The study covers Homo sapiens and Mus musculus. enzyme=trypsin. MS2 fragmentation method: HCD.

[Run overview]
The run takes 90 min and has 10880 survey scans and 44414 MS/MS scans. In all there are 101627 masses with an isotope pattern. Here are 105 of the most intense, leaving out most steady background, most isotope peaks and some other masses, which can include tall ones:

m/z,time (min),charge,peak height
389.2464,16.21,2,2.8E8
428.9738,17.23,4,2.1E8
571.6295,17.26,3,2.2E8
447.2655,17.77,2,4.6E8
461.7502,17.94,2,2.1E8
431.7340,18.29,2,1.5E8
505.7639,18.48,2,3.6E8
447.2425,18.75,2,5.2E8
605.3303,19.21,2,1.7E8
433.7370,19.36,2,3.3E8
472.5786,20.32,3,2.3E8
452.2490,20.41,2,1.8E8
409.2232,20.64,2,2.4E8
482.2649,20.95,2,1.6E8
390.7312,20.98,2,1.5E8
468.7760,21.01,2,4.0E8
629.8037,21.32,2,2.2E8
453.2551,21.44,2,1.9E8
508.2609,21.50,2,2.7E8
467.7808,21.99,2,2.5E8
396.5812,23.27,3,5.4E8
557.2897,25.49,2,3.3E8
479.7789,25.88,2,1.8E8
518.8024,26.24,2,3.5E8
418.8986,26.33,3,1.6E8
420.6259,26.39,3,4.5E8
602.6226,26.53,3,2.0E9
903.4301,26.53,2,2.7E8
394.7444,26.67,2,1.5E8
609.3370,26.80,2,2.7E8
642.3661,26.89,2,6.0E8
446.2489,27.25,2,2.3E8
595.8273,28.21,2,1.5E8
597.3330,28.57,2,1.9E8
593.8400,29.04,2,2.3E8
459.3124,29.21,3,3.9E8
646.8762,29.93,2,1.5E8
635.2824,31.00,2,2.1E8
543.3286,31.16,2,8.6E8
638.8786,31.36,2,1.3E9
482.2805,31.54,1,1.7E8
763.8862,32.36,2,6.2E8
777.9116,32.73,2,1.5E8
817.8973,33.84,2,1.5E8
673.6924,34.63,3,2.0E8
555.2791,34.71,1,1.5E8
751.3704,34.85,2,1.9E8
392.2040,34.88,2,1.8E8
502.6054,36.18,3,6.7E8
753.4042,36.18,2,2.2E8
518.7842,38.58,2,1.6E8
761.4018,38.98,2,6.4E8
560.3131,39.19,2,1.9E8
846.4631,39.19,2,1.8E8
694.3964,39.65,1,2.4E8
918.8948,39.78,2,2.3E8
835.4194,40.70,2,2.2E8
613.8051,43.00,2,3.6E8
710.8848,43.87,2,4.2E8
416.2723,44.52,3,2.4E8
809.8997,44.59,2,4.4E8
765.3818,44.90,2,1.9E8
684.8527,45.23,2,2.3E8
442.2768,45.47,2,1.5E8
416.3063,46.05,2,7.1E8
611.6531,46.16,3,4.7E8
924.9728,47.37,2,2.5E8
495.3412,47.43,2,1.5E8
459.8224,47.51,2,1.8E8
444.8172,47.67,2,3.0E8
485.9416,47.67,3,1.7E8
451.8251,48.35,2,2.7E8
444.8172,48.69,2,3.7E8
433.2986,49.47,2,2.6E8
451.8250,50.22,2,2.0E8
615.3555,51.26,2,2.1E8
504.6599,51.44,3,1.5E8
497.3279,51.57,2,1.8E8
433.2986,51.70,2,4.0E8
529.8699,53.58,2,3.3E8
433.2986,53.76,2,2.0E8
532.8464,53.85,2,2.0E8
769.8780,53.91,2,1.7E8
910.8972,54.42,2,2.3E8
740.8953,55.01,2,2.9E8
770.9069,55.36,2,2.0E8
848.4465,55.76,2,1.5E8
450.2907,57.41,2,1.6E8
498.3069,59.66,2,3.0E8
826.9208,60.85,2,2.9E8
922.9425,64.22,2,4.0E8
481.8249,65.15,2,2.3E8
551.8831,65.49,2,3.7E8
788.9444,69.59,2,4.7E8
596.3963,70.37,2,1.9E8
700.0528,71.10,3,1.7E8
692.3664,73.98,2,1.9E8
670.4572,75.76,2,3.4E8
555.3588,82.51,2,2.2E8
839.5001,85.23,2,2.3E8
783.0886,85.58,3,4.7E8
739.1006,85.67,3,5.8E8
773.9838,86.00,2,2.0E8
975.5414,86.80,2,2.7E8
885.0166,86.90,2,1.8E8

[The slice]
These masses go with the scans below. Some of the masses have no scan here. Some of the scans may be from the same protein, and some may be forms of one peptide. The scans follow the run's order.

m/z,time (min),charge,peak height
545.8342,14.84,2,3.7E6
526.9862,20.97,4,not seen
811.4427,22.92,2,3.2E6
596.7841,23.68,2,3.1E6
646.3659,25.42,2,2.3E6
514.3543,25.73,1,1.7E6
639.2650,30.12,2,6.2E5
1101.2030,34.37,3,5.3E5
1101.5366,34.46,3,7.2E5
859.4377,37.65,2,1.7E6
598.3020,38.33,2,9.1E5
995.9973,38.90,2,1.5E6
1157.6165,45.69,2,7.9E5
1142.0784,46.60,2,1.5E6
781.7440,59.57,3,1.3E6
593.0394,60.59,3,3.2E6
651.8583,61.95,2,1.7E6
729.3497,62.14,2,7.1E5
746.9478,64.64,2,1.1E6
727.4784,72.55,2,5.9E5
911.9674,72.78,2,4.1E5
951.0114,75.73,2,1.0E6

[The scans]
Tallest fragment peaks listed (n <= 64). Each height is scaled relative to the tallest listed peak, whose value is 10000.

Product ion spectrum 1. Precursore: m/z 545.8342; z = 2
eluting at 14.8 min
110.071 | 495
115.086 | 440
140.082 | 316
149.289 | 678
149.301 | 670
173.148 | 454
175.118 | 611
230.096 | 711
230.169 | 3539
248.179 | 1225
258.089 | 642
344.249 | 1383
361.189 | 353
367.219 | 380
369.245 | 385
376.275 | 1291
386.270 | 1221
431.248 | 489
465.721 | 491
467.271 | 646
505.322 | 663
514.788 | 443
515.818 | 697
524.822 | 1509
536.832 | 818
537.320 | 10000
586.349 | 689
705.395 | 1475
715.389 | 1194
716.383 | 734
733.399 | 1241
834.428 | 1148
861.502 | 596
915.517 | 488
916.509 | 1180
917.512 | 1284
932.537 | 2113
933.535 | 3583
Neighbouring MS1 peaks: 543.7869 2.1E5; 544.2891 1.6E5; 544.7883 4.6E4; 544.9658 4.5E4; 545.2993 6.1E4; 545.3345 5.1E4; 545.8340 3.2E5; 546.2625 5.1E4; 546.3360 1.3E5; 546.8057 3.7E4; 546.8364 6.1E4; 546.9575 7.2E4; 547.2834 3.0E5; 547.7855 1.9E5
Peptide: unassigned

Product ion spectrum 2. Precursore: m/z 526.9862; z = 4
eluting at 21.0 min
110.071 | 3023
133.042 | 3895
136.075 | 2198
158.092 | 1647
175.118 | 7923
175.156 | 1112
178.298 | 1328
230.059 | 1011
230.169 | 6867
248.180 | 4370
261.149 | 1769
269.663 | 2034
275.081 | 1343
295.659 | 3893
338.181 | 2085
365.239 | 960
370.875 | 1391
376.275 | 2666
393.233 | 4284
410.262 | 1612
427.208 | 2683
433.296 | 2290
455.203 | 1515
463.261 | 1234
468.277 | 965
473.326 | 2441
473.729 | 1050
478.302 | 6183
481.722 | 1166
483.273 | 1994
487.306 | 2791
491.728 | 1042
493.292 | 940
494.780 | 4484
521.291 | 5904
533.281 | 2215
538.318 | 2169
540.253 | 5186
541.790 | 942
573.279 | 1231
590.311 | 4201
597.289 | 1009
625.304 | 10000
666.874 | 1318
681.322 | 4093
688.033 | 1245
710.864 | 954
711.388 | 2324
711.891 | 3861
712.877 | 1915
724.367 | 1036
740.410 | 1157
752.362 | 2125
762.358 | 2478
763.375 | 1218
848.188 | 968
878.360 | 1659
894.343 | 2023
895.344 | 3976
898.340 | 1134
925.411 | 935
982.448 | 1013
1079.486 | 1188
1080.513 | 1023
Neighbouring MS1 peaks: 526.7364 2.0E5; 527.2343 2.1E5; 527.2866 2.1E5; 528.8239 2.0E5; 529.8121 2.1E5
Peptide: [TMT6plex]-YQC[Carbamidomethyl]AC[Carbamidomethyl]NPGYHPTHDR (confident, 99%)
Protein: Fibrillin-1 (Fbn1, Q61554)
Peak identities:
m/z 110.071: H immonium
m/z 133.042: C(cam) immonium
m/z 136.075: Y immonium
m/z 158.092: y1-NH3
m/z 175.118: y1
m/z 230.169: tag ion
m/z 365.239: a1
m/z 393.233: b1
m/z 427.208: y3
m/z 455.203: internal-PGYH
m/z 491.728: y8++
m/z 493.292: a2
m/z 521.291: b2
m/z 540.253: y9++
m/z 625.304: y5
m/z 681.322: b3
m/z 724.367: a4
m/z 752.362: b4
m/z 762.358: y6
m/z 982.448: y8

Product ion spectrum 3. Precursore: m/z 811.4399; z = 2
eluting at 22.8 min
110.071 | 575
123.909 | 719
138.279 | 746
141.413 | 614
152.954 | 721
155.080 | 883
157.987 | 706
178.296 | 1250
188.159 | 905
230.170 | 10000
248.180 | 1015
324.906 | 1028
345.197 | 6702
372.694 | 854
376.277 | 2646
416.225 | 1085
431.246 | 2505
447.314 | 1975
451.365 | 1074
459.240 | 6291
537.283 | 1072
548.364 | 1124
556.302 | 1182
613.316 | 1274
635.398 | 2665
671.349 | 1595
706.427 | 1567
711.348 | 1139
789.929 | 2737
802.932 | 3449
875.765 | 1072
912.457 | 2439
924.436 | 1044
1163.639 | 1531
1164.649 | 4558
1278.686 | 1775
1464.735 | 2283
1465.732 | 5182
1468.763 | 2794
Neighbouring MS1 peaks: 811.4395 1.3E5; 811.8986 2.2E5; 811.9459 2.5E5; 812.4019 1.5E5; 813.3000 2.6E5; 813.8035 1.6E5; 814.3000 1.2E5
Peptide: [TMT6plex]-DNPGTTTASTAK[TMT6plex] (confident, 99%)
Protein: Four and a half LIM domains protein 1 (FHL1, Q13642, Homo sapiens)
Peak identities:
m/z 230.170: tag ion
m/z 345.197: b1
m/z 376.277: y1
m/z 431.246: a2
m/z 447.314: y2
m/z 459.240: b2
m/z 548.364: y3
m/z 556.302: b3
m/z 613.316: b4
m/z 635.398: y4
m/z 706.427: y5
m/z 802.932: prec-NH3++
m/z 1163.639: y10

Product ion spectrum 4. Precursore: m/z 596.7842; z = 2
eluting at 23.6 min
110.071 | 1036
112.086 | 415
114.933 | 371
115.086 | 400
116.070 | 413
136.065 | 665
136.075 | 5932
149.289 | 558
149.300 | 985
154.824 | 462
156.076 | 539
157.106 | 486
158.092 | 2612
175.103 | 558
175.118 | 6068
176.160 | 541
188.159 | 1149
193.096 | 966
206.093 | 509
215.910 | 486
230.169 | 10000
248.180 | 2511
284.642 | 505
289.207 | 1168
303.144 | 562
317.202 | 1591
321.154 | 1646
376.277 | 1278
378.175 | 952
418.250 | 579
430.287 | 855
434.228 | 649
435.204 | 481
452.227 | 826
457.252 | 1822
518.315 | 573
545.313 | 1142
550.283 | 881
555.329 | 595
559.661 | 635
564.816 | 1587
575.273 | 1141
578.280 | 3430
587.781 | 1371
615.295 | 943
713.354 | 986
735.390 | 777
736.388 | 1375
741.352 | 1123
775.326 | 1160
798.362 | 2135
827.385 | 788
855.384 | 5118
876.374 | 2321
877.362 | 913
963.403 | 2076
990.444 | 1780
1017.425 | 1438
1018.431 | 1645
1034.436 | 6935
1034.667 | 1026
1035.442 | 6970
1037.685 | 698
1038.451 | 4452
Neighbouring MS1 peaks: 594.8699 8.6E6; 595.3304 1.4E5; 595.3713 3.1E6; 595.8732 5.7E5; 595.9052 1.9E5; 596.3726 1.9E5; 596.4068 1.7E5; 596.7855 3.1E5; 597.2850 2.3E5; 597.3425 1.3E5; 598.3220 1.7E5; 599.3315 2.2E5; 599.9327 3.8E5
Peptide: [TMT6plex]-STC[Carbamidomethyl]YGGYR (confident, 99%)
Protein: Fibrillin-1 (Fbn1, Q61554)
Peak identities:
m/z 112.086: R-NH3 immonium
m/z 136.075: Y immonium
m/z 158.092: y1-NH3
m/z 175.118: y1
m/z 230.169: tag ion
m/z 289.207: a1
m/z 317.202: b1
m/z 321.154: y2-NH3
m/z 378.175: y3-NH3
m/z 418.250: b2
m/z 435.204: y4-NH3
m/z 452.227: y4
m/z 550.283: a3
m/z 578.280: b3
m/z 587.781: prec-H2O++
m/z 615.295: y5
m/z 741.352: b4
m/z 775.326: y6
m/z 798.362: b5
m/z 827.385: a6
m/z 855.384: b6
m/z 876.374: y7
m/z 1018.431: b7

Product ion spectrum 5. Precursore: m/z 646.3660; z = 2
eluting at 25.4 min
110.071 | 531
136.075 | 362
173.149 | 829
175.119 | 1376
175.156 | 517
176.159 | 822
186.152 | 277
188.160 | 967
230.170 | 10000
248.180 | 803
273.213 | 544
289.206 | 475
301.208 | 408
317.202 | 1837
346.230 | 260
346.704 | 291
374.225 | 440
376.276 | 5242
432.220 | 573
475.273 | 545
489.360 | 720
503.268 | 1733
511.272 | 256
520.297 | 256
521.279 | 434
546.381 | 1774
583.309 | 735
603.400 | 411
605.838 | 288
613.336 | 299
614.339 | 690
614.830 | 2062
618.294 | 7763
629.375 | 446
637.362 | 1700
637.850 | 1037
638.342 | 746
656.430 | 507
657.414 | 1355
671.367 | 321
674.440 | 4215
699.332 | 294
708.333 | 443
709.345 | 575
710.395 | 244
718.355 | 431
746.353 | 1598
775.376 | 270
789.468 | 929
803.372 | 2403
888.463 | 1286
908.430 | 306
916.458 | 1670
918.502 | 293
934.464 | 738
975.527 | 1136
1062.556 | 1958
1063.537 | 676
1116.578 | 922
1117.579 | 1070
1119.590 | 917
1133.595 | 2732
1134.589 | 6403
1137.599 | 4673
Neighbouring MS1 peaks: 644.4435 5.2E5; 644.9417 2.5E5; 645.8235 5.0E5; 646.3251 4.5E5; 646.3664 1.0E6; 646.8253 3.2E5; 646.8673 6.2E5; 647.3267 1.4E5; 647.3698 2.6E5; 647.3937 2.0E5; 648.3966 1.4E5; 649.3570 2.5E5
Peptide: [TMT6plex]-SGEDQGIK[TMT6plex] (confident, 99%)
Protein: Death-inducer obliterator 1 (Dido1, Q8C9B9)
Peak identities:
m/z 230.170: tag ion
m/z 289.206: a1
m/z 317.202: b1
m/z 346.230: a2
m/z 374.225: b2
m/z 376.276: y1
m/z 475.273: a3
m/z 489.360: y2
m/z 503.268: b3
m/z 546.381: y3
m/z 618.294: b4
m/z 637.362: prec-H2O++
m/z 637.850: prec-NH3++
m/z 656.430: y4-H2O
m/z 657.414: y4-NH3
m/z 674.440: y4
m/z 718.355: a5
m/z 746.353: b5
m/z 775.376: a6
m/z 789.468: y5
m/z 803.372: b6
m/z 888.463: a7
m/z 916.458: b7
m/z 918.502: y6
m/z 975.527: y7

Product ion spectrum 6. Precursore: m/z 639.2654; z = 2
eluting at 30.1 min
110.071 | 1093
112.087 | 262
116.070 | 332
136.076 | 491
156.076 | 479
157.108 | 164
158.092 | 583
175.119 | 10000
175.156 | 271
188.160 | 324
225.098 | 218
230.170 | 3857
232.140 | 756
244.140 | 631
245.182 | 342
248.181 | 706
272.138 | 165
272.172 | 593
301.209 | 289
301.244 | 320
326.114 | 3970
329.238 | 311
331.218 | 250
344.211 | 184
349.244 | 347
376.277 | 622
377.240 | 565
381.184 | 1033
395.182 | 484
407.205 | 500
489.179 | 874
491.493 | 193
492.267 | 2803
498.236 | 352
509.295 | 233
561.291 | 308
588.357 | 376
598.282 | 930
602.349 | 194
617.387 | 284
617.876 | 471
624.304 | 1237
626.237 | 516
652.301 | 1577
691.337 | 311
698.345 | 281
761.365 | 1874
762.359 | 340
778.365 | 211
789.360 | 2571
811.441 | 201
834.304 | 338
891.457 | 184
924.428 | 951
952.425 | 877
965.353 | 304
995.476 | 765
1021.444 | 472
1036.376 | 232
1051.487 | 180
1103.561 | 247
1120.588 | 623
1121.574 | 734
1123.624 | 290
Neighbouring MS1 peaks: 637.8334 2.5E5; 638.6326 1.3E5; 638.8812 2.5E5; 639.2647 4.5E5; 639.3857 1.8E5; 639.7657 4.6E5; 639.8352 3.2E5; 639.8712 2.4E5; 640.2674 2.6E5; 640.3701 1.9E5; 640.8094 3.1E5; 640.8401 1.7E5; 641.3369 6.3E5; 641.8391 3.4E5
Peptide: [TMT6plex]-FDC[Carbamidomethyl]HYC[Trioxidation]R (fairly confident, 90%)
Protein: Four and a half LIM domains protein 1 (FHL1, Q13642, Homo sapiens)
Peak identities:
m/z 110.071: H immonium
m/z 112.087: R-NH3 immonium
m/z 136.076: Y immonium
m/z 157.108: y1-H2O
m/z 158.092: y1-NH3
m/z 175.119: y1
m/z 230.170: tag ion
m/z 326.114: y2
m/z 349.244: a1
m/z 377.240: b1
m/z 395.182: b4++
m/z 489.179: y3
m/z 492.267: b2
m/z 624.304: a3
m/z 626.237: y4
m/z 652.301: b3
m/z 761.365: a4
m/z 789.360: b4
m/z 924.428: a5
m/z 952.425: b5

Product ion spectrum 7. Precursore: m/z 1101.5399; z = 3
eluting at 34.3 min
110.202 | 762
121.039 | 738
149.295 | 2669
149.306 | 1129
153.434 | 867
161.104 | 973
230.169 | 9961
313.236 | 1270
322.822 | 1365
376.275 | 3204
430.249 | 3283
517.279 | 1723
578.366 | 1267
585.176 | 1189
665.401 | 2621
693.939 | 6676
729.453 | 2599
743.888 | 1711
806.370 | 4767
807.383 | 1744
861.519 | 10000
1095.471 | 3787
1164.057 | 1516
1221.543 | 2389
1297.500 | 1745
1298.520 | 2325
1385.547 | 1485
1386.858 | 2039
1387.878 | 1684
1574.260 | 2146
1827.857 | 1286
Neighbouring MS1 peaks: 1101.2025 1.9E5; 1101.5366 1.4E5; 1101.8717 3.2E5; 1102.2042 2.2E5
Peptide: [TMT6plex]-AESSSDSSDSDSSEDEAPAK[TMT6plex]PVSTTK[TMT6plex] via the M+1 peak (fairly confident, 90%)
Protein: Nucleolar and coiled-body phosphoprotein 1 (Nolc1, E9Q5C9)
Peak identities:
m/z 230.169: tag ion
m/z 376.275: y1
m/z 430.249: b2
m/z 517.279: b3
m/z 578.366: y3
m/z 665.401: y4
m/z 693.939: y9++
m/z 729.453: y10++
m/z 806.370: b6
m/z 861.519: y6
m/z 1095.471: b9
m/z 1297.500: b11
m/z 1386.858: y9

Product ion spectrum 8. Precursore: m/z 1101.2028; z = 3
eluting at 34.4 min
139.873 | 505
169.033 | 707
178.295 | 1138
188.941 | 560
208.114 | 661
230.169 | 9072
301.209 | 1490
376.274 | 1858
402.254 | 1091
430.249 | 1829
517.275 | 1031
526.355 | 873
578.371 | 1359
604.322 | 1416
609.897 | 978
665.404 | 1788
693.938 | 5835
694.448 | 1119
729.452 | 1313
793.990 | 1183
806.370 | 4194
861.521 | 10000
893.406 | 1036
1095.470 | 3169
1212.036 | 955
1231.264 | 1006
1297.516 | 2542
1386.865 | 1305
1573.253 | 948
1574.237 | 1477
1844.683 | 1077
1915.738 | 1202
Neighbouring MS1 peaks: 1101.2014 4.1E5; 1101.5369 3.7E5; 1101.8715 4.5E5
Peptide: [TMT6plex]-AESSSDSSDSDSSEDEAPAK[TMT6plex]PVSTTK[TMT6plex] (confident, 99%)
Protein: Nucleolar and coiled-body phosphoprotein 1 (Nolc1, E9Q5C9)
Peak identities:
m/z 230.169: tag ion
m/z 301.209: b1
m/z 376.274: y1
m/z 402.254: a2
m/z 430.249: b2
m/z 517.275: b3
m/z 526.355: internal-PAK[TMT6plex]
m/z 578.371: y3
m/z 604.322: b4
m/z 609.897: y7++
m/z 665.404: y4
m/z 693.938: y9++
m/z 729.452: y10++
m/z 793.990: y11++
m/z 806.370: b6
m/z 861.521: y6
m/z 893.406: b7
m/z 1095.470: b9
m/z 1212.036: b20-H2O++
m/z 1297.516: b11
m/z 1386.865: y9
m/z 1844.683: b16
m/z 1915.738: b17

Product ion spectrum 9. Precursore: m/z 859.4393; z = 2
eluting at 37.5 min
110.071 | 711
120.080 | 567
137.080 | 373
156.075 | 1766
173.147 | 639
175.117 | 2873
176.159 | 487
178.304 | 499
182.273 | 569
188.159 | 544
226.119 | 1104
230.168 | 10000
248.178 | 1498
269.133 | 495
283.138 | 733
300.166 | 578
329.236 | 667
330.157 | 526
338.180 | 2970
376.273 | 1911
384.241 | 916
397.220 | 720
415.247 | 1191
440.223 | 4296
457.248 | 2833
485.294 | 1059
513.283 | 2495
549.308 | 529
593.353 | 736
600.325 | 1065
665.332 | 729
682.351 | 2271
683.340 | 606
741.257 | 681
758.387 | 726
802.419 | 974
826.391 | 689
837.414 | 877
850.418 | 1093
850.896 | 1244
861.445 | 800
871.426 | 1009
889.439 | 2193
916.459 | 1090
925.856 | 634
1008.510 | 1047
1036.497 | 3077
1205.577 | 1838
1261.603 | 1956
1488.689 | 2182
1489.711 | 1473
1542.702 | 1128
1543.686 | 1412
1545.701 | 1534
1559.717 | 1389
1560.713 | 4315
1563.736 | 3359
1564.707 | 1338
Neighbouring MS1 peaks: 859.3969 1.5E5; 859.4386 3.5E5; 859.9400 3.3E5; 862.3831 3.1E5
Peptide: [TMT6plex]-PGESTTSFPQPGQR (confident, 99%)
Protein: Death-inducer obliterator 1 (Dido1, Q8C9B9)
Peak identities:
m/z 120.080: F immonium
m/z 175.117: y1
m/z 230.168: tag ion
m/z 283.138: internal-QPG
m/z 384.241: b2
m/z 440.223: y4-NH3
m/z 457.248: y4
m/z 485.294: a3
m/z 513.283: b3
m/z 600.325: b4
m/z 665.332: y6-NH3
m/z 682.351: y6
m/z 683.340: b5-H2O
m/z 802.419: b6
m/z 850.418: prec-H2O++
m/z 861.445: a7
m/z 871.426: b7-H2O
m/z 889.439: b7
m/z 916.459: y8
m/z 1008.510: a8
m/z 1036.497: b8
m/z 1205.577: y11
m/z 1261.603: b10

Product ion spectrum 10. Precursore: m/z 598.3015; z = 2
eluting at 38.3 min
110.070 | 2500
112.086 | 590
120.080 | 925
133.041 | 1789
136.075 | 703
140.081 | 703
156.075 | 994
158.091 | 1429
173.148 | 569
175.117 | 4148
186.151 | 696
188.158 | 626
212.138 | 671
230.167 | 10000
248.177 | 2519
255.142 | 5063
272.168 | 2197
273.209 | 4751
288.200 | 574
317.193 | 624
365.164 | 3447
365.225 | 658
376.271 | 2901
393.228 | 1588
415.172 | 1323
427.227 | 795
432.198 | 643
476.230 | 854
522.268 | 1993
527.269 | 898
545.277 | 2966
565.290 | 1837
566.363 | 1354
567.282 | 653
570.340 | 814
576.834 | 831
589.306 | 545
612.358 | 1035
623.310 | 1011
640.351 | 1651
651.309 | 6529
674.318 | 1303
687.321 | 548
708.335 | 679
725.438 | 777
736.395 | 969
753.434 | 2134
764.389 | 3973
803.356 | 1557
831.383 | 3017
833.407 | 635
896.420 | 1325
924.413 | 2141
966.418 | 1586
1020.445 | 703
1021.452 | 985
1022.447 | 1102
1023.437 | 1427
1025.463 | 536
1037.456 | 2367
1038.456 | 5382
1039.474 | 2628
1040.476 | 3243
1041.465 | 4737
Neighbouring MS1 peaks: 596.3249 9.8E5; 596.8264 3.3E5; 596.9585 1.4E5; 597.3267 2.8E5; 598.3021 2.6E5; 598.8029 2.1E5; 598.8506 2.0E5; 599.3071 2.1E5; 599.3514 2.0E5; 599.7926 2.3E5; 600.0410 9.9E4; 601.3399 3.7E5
Peptide: [TMT6plex]-YEELC[Carbamidomethyl]PR (tentative, 50%); alternatively [TMT6plex]-YEEIC[Carbamidomethyl]PR (tentative, 50%)
The I/L forms fit the peaks equally well.
Protein: Fibrillin-1 (Fbn1, Q61554) (or a close relative)
Peak identities for the first candidate:
m/z 112.086: R-NH3 immonium
m/z 133.041: C(cam) immonium
m/z 136.075: Y immonium
m/z 158.091: y1-NH3
m/z 175.117: y1
m/z 230.167: tag ion
m/z 255.142: y2-NH3
m/z 272.168: y2
m/z 393.228: b1
m/z 415.172: y3-NH3
m/z 432.198: y3
m/z 522.268: b2
m/z 527.269: y4-H2O
m/z 545.277: y4
m/z 623.310: a3
m/z 651.309: b3
m/z 674.318: y5
m/z 736.395: a4
m/z 764.389: b4
m/z 803.356: y6
m/z 896.420: a5
m/z 924.413: b5

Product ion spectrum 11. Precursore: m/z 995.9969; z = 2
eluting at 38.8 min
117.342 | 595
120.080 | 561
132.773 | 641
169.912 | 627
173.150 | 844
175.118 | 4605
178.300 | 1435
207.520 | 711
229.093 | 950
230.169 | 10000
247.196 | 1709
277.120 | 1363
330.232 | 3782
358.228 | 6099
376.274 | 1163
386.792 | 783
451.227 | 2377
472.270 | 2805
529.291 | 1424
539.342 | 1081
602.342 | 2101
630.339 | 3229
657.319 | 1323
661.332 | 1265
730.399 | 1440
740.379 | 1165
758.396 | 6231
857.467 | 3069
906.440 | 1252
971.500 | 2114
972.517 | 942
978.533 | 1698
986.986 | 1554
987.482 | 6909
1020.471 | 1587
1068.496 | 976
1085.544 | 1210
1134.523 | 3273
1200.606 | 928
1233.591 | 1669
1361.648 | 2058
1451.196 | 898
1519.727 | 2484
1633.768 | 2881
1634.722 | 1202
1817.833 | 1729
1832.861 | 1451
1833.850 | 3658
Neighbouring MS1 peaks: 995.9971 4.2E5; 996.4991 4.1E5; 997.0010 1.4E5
Peptide: [TMT6plex]-QNGTQVNNNNNIFER (confident, 99%)
Protein: Neurabin-1 (PPP1R9A, Q9ULJ8, Homo sapiens)
Peak identities:
m/z 120.080: F immonium
m/z 175.118: y1
m/z 229.093: internal-NN
m/z 230.169: tag ion
m/z 330.232: a1
m/z 358.228: b1
m/z 451.227: y3
m/z 472.270: b2
m/z 529.291: b3
m/z 602.342: a4
m/z 630.339: b4
m/z 661.332: y5-NH3
m/z 730.399: a5
m/z 740.379: b5-H2O
m/z 758.396: b5
m/z 857.467: b6
m/z 906.440: y7
m/z 971.500: b7
m/z 986.986: prec-H2O++
m/z 987.482: prec-NH3++
m/z 1020.471: y8
m/z 1085.544: b8
m/z 1134.523: y9
m/z 1233.591: y10
m/z 1361.648: y11
m/z 1519.727: y13
m/z 1633.768: y14

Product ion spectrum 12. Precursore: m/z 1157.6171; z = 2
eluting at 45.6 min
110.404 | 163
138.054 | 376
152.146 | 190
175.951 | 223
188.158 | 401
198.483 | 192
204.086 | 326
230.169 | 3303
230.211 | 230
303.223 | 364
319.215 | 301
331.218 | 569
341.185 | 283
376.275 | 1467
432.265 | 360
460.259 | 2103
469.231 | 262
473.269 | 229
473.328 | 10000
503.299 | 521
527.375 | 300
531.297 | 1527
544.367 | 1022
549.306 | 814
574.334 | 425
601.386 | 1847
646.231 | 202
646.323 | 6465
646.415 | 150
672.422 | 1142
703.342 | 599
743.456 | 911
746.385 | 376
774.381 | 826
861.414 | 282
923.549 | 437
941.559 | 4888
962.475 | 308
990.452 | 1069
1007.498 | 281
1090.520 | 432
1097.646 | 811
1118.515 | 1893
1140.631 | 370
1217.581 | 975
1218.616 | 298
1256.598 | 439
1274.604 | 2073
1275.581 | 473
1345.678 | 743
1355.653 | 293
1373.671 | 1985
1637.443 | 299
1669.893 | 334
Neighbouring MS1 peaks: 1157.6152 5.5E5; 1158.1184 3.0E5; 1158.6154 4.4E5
Peptide: [TMT6plex]-TEAN[Deamidated]GASEQVGVPTAAGAPK[TMT6plex] (confident, 99%)
Protein: Splicing factor YJU2 (Yju2, Q9D6J3)
Peak identities:
m/z 230.169: tag ion
m/z 303.223: a1
m/z 331.218: b1
m/z 376.275: y1
m/z 432.265: a2
m/z 460.259: b2
m/z 473.328: y2
m/z 503.299: a3
m/z 531.297: b3
m/z 544.367: y3
m/z 601.386: y4
m/z 646.323: b4
m/z 672.422: y5
m/z 703.342: b5
m/z 743.456: y6
m/z 746.385: a6
m/z 774.381: b6
m/z 861.414: b7
m/z 923.549: y8-H2O
m/z 941.559: y8
m/z 990.452: b8
m/z 1090.520: a9
m/z 1097.646: y10
m/z 1118.515: b9
m/z 1217.581: b10
m/z 1256.598: b11-H2O
m/z 1274.604: b11
m/z 1345.678: a12
m/z 1355.653: b12-H2O
m/z 1373.671: b12

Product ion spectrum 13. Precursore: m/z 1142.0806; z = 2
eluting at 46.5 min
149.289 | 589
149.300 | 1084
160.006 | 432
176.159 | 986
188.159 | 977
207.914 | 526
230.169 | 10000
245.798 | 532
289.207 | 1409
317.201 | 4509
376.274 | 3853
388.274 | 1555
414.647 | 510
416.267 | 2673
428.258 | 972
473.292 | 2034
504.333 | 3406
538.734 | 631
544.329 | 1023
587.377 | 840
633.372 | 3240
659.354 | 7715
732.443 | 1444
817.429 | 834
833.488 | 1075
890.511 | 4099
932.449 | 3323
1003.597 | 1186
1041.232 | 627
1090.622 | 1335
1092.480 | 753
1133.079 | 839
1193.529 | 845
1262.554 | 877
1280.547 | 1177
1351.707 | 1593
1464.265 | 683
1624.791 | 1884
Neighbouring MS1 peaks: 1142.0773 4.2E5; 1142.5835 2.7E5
Peptide: [TMT6plex]-SVGADGTDC[Carbamidomethyl]TSIGTVEQK[TMT6plex] (confident, 99%)
Protein: Death-inducer obliterator 1 (Dido1, Q8C9B9)
Peak identities:
m/z 230.169: tag ion
m/z 289.207: a1
m/z 317.201: b1
m/z 376.274: y1
m/z 388.274: a2
m/z 416.267: b2
m/z 473.292: b3
m/z 504.333: y2
m/z 544.329: b4
m/z 633.372: y3
m/z 659.354: b5
m/z 732.443: y4
m/z 817.429: b7
m/z 833.488: y5
m/z 890.511: y6
m/z 932.449: b8
m/z 1003.597: y7
m/z 1090.622: y8
m/z 1092.480: b9
m/z 1133.079: prec-H2O++
m/z 1193.529: b10
m/z 1262.554: b11-H2O
m/z 1280.547: b11
m/z 1351.707: y10
m/z 1624.791: y13

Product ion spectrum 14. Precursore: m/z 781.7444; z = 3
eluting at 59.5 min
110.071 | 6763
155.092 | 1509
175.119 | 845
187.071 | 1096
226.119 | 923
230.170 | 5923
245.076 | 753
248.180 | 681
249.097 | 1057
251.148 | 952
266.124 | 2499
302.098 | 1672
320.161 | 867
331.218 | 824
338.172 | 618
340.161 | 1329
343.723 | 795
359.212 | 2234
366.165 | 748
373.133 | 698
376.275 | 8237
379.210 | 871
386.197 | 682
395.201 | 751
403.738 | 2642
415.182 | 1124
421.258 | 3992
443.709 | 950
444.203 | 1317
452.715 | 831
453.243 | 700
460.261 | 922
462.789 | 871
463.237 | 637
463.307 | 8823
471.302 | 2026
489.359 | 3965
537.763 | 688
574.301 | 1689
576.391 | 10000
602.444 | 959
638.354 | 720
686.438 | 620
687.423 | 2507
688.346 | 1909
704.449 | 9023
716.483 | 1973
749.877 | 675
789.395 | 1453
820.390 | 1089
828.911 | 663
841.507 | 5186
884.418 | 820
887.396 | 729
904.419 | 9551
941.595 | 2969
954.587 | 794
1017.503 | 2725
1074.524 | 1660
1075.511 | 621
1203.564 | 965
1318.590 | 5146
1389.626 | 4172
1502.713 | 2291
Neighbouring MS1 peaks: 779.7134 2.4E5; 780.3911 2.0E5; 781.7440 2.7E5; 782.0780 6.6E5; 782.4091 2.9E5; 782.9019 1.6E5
Peptide: [TMT6plex]-ETNNTDLGEDAIHQLSK[TMT6plex] (confident, 99%)
Protein: WD repeat-containing protein 75 second beta-propeller domain-containing protein (Wdr75, Q3TI30)
Peak identities:
m/z 110.071: H immonium
m/z 187.071: internal-GE
m/z 230.170: tag ion
m/z 245.076: internal-ED
m/z 251.148: internal-IH
m/z 266.124: internal-HQ
m/z 302.098: internal-GED
m/z 331.218: a1
m/z 343.723: y4-H2O++
m/z 359.212: b1
m/z 373.133: internal-GEDA
m/z 376.275: y1
m/z 379.210: internal-IHQ
m/z 415.182: internal-DLGE
m/z 421.258: y5++
m/z 460.261: b2
m/z 463.307: y2
m/z 574.301: b3
m/z 576.391: y3
m/z 686.438: y4-H2O
m/z 687.423: y4-NH3
m/z 688.346: b4
m/z 704.449: y4
m/z 789.395: b5
m/z 820.390: b13++
m/z 841.507: y5
m/z 884.418: b14++
m/z 887.396: b6-NH3
m/z 904.419: b6
m/z 954.587: y6
m/z 1017.503: b7
m/z 1074.524: b8
m/z 1203.564: b9
m/z 1318.590: b10
m/z 1389.626: b11
m/z 1502.713: b12

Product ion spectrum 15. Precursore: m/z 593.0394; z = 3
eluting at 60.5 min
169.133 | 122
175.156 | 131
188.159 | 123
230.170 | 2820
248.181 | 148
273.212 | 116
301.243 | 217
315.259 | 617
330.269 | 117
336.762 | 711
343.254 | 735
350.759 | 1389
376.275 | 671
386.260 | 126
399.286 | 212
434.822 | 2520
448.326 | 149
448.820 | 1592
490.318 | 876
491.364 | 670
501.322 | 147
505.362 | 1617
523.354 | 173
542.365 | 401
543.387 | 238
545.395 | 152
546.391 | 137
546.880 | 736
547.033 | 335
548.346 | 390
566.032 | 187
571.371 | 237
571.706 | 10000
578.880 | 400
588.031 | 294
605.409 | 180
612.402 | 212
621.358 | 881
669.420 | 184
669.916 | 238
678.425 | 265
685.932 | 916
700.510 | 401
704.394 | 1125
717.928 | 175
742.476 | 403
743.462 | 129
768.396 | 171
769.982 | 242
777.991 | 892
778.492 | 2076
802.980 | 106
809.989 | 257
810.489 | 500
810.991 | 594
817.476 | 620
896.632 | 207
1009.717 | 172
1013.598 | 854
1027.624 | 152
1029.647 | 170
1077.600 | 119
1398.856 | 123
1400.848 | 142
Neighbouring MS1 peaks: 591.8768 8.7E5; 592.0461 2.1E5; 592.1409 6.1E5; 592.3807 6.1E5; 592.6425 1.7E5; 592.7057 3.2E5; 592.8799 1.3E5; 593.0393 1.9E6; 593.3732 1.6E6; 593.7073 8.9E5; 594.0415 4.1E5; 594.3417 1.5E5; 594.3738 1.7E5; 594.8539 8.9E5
Peptide: [TMT6plex]-IK[TMT6plex]PVLM[Oxidation]MNK[TMT6plex] (confident, 99%)
Protein: Elongation factor 2 (Eef2, P58252)
Peak identities:
m/z 230.170: tag ion
m/z 315.259: a1
m/z 343.254: b1
m/z 350.759: b2++
m/z 376.275: y1
m/z 399.286: b3++
m/z 448.820: b4++
m/z 490.318: y2
m/z 505.362: b5++
m/z 571.706: prec-CH4SO+++
m/z 578.880: b6++
m/z 621.358: y3
m/z 685.932: y8-CH4SO++
m/z 700.510: b2
m/z 704.394: y4-CH4SO
m/z 717.928: y8++
m/z 768.396: y4
m/z 817.476: y5-CH4SO
m/z 896.632: b4
m/z 1009.717: b5
m/z 1013.598: y7-CH4SO
m/z 1077.600: y7

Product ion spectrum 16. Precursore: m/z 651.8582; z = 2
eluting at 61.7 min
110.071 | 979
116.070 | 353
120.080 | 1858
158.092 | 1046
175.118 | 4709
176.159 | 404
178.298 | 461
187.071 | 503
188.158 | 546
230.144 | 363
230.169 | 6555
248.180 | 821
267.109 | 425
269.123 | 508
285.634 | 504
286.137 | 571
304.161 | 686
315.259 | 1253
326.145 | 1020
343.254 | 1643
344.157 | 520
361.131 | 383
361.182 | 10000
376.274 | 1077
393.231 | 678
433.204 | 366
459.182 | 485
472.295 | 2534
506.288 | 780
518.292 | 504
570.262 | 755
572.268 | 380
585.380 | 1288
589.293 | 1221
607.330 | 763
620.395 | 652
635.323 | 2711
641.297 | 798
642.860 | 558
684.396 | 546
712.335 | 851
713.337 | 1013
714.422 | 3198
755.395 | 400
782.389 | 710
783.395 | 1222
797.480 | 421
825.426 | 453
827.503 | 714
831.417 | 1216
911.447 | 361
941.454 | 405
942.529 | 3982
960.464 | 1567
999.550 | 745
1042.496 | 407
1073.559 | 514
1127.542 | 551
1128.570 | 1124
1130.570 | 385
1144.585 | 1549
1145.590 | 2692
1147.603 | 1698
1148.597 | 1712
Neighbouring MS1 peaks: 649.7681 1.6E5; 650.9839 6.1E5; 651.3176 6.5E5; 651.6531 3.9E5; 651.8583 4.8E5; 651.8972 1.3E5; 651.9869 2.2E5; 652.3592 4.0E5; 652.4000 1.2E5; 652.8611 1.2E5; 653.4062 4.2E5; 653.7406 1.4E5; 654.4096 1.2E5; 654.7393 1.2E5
Peptide: [TMT6plex]-IELELDGER (confident, 99%)
Protein: Diacylglycerol kinase epsilon (Dgke, Q9R1C6)
Peak identities:
m/z 158.092: y1-NH3
m/z 175.118: y1
m/z 187.071: internal-GE
m/z 230.169: tag ion
m/z 286.137: internal-LDG
m/z 304.161: y2
m/z 315.259: a1
m/z 343.254: b1
m/z 344.157: y3-NH3
m/z 361.182: y3
m/z 459.182: y4-NH3
m/z 472.295: b2
m/z 572.268: y5-NH3
m/z 585.380: b3
m/z 589.293: y5
m/z 714.422: b4
m/z 827.503: b5
m/z 831.417: y7
m/z 942.529: b6
m/z 960.464: y8
m/z 999.550: b7
Likely also present: [TMT6plex]-FEEFQTDLAAHEER, 3+, precursor 650.98. Ions: y3 433.204, y4 570.262, b3 635.323, y5 641.297, y6 712.335, b4 782.389

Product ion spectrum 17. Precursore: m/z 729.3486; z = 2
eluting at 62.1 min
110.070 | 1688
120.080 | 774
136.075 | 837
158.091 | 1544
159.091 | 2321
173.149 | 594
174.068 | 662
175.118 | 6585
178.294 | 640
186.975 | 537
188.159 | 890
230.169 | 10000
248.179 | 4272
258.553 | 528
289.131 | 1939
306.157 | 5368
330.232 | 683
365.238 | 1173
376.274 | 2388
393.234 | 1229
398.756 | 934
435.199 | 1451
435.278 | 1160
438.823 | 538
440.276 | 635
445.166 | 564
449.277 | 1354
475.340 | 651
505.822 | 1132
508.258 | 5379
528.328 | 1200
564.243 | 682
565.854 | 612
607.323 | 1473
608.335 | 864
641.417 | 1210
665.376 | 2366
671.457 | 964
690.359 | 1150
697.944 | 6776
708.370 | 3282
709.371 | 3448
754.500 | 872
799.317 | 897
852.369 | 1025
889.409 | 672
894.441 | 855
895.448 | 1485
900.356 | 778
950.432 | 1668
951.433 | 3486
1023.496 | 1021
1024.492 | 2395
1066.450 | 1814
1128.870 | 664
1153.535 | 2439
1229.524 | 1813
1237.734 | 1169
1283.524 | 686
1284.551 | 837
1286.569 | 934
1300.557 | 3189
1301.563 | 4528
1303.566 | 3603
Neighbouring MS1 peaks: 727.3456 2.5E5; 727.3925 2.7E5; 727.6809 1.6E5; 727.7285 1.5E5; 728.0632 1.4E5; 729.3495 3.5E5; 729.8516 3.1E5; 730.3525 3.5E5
Peptide: [TMT6plex]-YDVTWEEMR (confident, 99%)
Protein: ER membrane protein complex subunit 2 (Emc2, Q9CRD2)
Peak identities:
m/z 136.075: Y immonium
m/z 158.091: y1-NH3
m/z 159.091: W immonium
m/z 175.118: y1
m/z 230.169: tag ion
m/z 289.131: y2-NH3
m/z 306.157: y2
m/z 365.238: a1
m/z 393.234: b1
m/z 435.199: y3
m/z 445.166: internal-WEE
m/z 508.258: b2
m/z 564.243: y4
m/z 607.323: b3
m/z 690.359: b4-H2O
m/z 708.370: b4
m/z 894.441: b5
m/z 950.432: y7
m/z 1023.496: b6

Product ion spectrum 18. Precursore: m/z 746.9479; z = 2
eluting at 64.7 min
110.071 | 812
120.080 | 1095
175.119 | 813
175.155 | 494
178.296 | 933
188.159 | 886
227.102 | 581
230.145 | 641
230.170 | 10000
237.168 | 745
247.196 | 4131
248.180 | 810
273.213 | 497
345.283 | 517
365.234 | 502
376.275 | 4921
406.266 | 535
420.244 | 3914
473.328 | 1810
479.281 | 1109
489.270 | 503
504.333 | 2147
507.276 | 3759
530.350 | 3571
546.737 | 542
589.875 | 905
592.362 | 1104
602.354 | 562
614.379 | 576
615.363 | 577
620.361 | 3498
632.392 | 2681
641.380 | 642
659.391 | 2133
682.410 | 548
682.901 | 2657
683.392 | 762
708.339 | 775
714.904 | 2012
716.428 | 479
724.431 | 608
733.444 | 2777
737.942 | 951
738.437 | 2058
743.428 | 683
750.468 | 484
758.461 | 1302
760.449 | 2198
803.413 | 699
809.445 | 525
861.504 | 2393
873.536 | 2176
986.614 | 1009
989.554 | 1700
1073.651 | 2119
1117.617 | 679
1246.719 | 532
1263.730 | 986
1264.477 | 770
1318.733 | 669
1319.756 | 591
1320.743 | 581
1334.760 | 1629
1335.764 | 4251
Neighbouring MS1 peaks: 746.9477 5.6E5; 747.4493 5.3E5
Peptide: [TMT6plex]-W[Trp->Kynurenin]SLLQQQK[TMT6plex] (fairly confident, 90%)
Protein: Keratin, type II cytoskeletal 8 (Krt8, P11679) (or a close relative)
Peak identities:
m/z 230.170: tag ion
m/z 376.275: y1
m/z 420.244: b1
m/z 479.281: a2
m/z 489.270: b2-H2O
m/z 504.333: y2
m/z 507.276: b2
m/z 592.362: a3
m/z 602.354: b3-H2O
m/z 614.379: y3-H2O
m/z 615.363: y3-NH3
m/z 620.361: b3
m/z 632.392: y3
m/z 733.444: b4
m/z 737.942: prec-H2O++
m/z 738.437: prec-NH3++
m/z 743.428: y4-NH3
m/z 760.449: y4
m/z 861.504: b5
m/z 873.536: y5
m/z 986.614: y6
m/z 989.554: b6
m/z 1073.651: y7
m/z 1117.617: b7

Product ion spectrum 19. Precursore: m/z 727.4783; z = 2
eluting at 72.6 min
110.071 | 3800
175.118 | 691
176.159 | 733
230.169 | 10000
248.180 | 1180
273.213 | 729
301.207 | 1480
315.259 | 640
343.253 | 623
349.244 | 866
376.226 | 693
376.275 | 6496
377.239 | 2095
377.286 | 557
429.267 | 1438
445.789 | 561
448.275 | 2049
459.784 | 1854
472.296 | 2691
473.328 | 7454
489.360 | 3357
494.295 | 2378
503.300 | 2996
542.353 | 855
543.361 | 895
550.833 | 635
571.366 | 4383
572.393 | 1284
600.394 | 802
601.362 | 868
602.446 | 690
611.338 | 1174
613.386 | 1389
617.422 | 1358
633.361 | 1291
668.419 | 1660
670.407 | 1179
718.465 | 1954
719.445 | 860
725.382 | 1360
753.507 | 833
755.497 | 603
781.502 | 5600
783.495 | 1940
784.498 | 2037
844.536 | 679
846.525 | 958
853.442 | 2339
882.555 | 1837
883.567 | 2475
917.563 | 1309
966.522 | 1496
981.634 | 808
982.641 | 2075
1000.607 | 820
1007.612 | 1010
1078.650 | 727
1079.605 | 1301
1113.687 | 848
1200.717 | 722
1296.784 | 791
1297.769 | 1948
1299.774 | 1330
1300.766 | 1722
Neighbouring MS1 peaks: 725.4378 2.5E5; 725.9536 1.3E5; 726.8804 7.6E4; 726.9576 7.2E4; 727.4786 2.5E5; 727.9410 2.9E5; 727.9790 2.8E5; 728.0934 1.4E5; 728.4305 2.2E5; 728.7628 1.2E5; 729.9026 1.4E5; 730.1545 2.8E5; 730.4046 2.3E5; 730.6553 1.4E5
Peptide: [TMT6plex]-AQLAGLVVPK[TMT6plex] (confident, 99%)
Protein: Splicing factor YJU2 (Yju2, Q9D6J3)
Peak identities:
m/z 230.169: tag ion
m/z 273.213: a1
m/z 301.207: b1
m/z 376.275: y1
m/z 429.267: b2
m/z 473.328: y2
m/z 542.353: b3
m/z 572.393: y3
m/z 613.386: b4
m/z 670.407: b5
m/z 718.465: prec-H2O++
m/z 755.497: a6
m/z 783.495: b6
m/z 882.555: b7
m/z 981.634: b8
Likely also present: [TMT6plex]-FAYNQLIK[TMT6plex], 2+, precursor 727.94. Ions: b2 448.275, y2 489.360, y3 602.446, b3 611.338, b4 725.382, b5 853.442, b6 966.522, y6 1007.612, y7 1078.650, b7 1079.605

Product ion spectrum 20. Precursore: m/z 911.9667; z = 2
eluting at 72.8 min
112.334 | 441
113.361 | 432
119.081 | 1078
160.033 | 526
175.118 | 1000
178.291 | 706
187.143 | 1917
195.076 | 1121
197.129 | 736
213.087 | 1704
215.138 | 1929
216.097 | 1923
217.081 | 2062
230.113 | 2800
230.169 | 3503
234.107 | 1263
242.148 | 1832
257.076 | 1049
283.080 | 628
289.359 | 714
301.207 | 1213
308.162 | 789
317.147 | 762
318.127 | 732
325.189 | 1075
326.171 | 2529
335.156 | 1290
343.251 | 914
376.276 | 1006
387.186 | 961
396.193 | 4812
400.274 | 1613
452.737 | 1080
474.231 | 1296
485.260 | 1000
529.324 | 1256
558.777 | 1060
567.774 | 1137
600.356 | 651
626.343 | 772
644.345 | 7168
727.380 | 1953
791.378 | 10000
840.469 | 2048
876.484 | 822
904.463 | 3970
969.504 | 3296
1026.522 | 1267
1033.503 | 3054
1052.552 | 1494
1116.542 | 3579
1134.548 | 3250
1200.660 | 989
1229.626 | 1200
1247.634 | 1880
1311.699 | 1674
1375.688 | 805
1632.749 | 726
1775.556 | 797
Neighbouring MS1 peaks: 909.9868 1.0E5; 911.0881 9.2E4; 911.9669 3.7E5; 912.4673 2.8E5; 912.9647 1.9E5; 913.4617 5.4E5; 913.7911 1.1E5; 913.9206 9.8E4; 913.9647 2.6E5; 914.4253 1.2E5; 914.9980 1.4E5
Peptide: [TMT6plex]-AVEDM[Oxidation]LETLQITQS (confident, 99%)
Protein: ER membrane protein complex subunit 2 (Emc2, Q9CRD2)
Peak identities:
m/z 187.143: internal-TL-CO
m/z 197.129: internal-TL-H2O
m/z 215.138: internal-TL
m/z 216.097: y2-H2O
m/z 217.081: y2-NH3
m/z 230.113: internal-TQ
m/z 230.169: tag ion
m/z 234.107: y2
m/z 242.148: internal-LQ
m/z 301.207: b1
m/z 317.147: y3-H2O
m/z 318.127: y3-NH3
m/z 335.156: y3
m/z 400.274: b2
m/z 644.345: b4
m/z 727.380: b5-CH4SO
m/z 791.378: b5
m/z 840.469: b6-CH4SO
m/z 904.463: b6
m/z 969.504: b7-CH4SO
m/z 1033.503: b7
m/z 1116.542: b8-H2O
m/z 1134.548: b8
m/z 1229.626: b9-H2O
m/z 1247.634: b9
m/z 1311.699: b10-CH4SO
m/z 1375.688: b10

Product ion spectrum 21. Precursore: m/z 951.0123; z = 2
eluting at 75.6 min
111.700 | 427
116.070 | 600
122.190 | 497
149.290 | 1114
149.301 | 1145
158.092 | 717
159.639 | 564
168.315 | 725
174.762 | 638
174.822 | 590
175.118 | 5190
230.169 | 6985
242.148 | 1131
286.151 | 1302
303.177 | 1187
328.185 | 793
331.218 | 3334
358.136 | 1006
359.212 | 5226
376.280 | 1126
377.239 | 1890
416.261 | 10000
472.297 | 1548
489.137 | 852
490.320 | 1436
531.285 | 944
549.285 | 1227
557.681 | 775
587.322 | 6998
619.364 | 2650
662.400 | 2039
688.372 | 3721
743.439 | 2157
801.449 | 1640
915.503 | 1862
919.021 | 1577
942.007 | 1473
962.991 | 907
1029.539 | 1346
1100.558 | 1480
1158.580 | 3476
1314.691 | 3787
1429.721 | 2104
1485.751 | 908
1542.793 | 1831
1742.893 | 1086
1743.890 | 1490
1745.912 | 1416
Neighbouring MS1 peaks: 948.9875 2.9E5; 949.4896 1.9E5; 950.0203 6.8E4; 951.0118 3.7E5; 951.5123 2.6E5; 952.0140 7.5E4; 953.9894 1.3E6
Peptide: [TMT6plex]-ELDTLNNEIVDLQR (confident, 99%)
Protein: Epidermal growth factor receptor substrate 15 (Eps15, P42567)
Peak identities:
m/z 158.092: y1-NH3
m/z 175.118: y1
m/z 230.169: tag ion
m/z 242.148: internal-LQ
m/z 286.151: y2-NH3
m/z 303.177: y2
m/z 328.185: internal-IVD
m/z 331.218: a1
m/z 358.136: internal-NNE
m/z 359.212: b1
m/z 416.261: y3
m/z 472.297: b2
m/z 531.285: y4
m/z 587.322: b3
m/z 688.372: b4
m/z 743.439: y6
m/z 801.449: b5
m/z 915.503: b6
m/z 942.007: prec-H2O++
m/z 1029.539: b7
m/z 1100.558: y9
m/z 1158.580: b8
m/z 1314.691: y11
m/z 1429.721: y12
m/z 1485.751: b11
m/z 1542.793: y13

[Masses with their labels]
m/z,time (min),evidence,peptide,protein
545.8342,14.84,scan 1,no label,-
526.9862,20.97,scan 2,[TMT6plex]-YQC[Carbamidomethyl]AC[Carbamidomethyl]NPGYHPTHDR,Fbn1
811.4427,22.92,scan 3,[TMT6plex]-DNPGTTTASTAK[TMT6plex],FHL1
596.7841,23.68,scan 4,[TMT6plex]-STC[Carbamidomethyl]YGGYR,Fbn1
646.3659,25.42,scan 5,[TMT6plex]-SGEDQGIK[TMT6plex],Dido1
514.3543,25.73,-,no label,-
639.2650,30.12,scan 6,[TMT6plex]-FDC[Carbamidomethyl]HYC[Trioxidation]R,FHL1
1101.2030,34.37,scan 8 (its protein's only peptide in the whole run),[TMT6plex]-AESSSDSSDSDSSEDEAPAK[TMT6plex]PVSTTK[TMT6plex],Nolc1 (rests on one peptide)
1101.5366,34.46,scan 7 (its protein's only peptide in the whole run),[TMT6plex]-AESSSDSSDSDSSEDEAPAK[TMT6plex]PVSTTK[TMT6plex] via the M+1 peak,Nolc1 (rests on one peptide)
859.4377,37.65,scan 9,[TMT6plex]-PGESTTSFPQPGQR,Dido1
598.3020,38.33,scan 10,[TMT6plex]-YEELC[Carbamidomethyl]PR (I or L uncertain),Fbn1 (or a close relative)
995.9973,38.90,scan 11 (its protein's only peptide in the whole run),[TMT6plex]-QNGTQVNNNNNIFER,PPP1R9A (rests on one peptide)
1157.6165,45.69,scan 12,[TMT6plex]-TEAN[Deamidated]GASEQVGVPTAAGAPK[TMT6plex],Yju2
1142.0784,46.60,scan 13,[TMT6plex]-SVGADGTDC[Carbamidomethyl]TSIGTVEQK[TMT6plex],Dido1
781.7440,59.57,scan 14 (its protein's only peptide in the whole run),[TMT6plex]-ETNNTDLGEDAIHQLSK[TMT6plex],Wdr75 (rests on one peptide)
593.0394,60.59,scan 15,[TMT6plex]-IK[TMT6plex]PVLM[Oxidation]MNK[TMT6plex],Eef2
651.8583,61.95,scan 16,[TMT6plex]-IELELDGER,Dgke
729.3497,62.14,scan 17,[TMT6plex]-YDVTWEEMR,Emc2
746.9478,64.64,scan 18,[TMT6plex]-W[Trp->Kynurenin]SLLQQQK[TMT6plex],Krt8 (or a close relative)
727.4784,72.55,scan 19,[TMT6plex]-AQLAGLVVPK[TMT6plex],Yju2
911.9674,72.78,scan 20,[TMT6plex]-AVEDM[Oxidation]LETLQITQS,Emc2
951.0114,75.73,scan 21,[TMT6plex]-ELDTLNNEIVDLQR,Eps15

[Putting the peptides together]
- Scans 2, 4 and 10: 3 peptides of Fibrillin-1 (Fbn1, Q61554). These scans cover residues 661-668, 1006-1012 and 1180-1194 of its 2873 residues. 1 of the peptides could also come from a close relative.
- Scans 3 and 6: 2 peptides of Four and a half LIM domains protein 1 (FHL1, Q13642, Homo sapiens). These scans cover residues 5-11 and 309-320 of its 323 residues.
- Scans 5, 9 and 13: 3 peptides of Death-inducer obliterator 1 (Dido1, Q8C9B9). These scans cover residues 339-364 and 1741-1754 of its 2256 residues.
- Scans 12 and 19: 2 peptides of Splicing factor YJU2 (Yju2, Q9D6J3). These scans cover residues 251-260 and 264-283 of its 314 residues.
- Scans 17 and 20: 2 peptides of ER membrane protein complex subunit 2 (Emc2, Q9CRD2). These scans cover residues 8-16 and 284-297 of its 297 residues.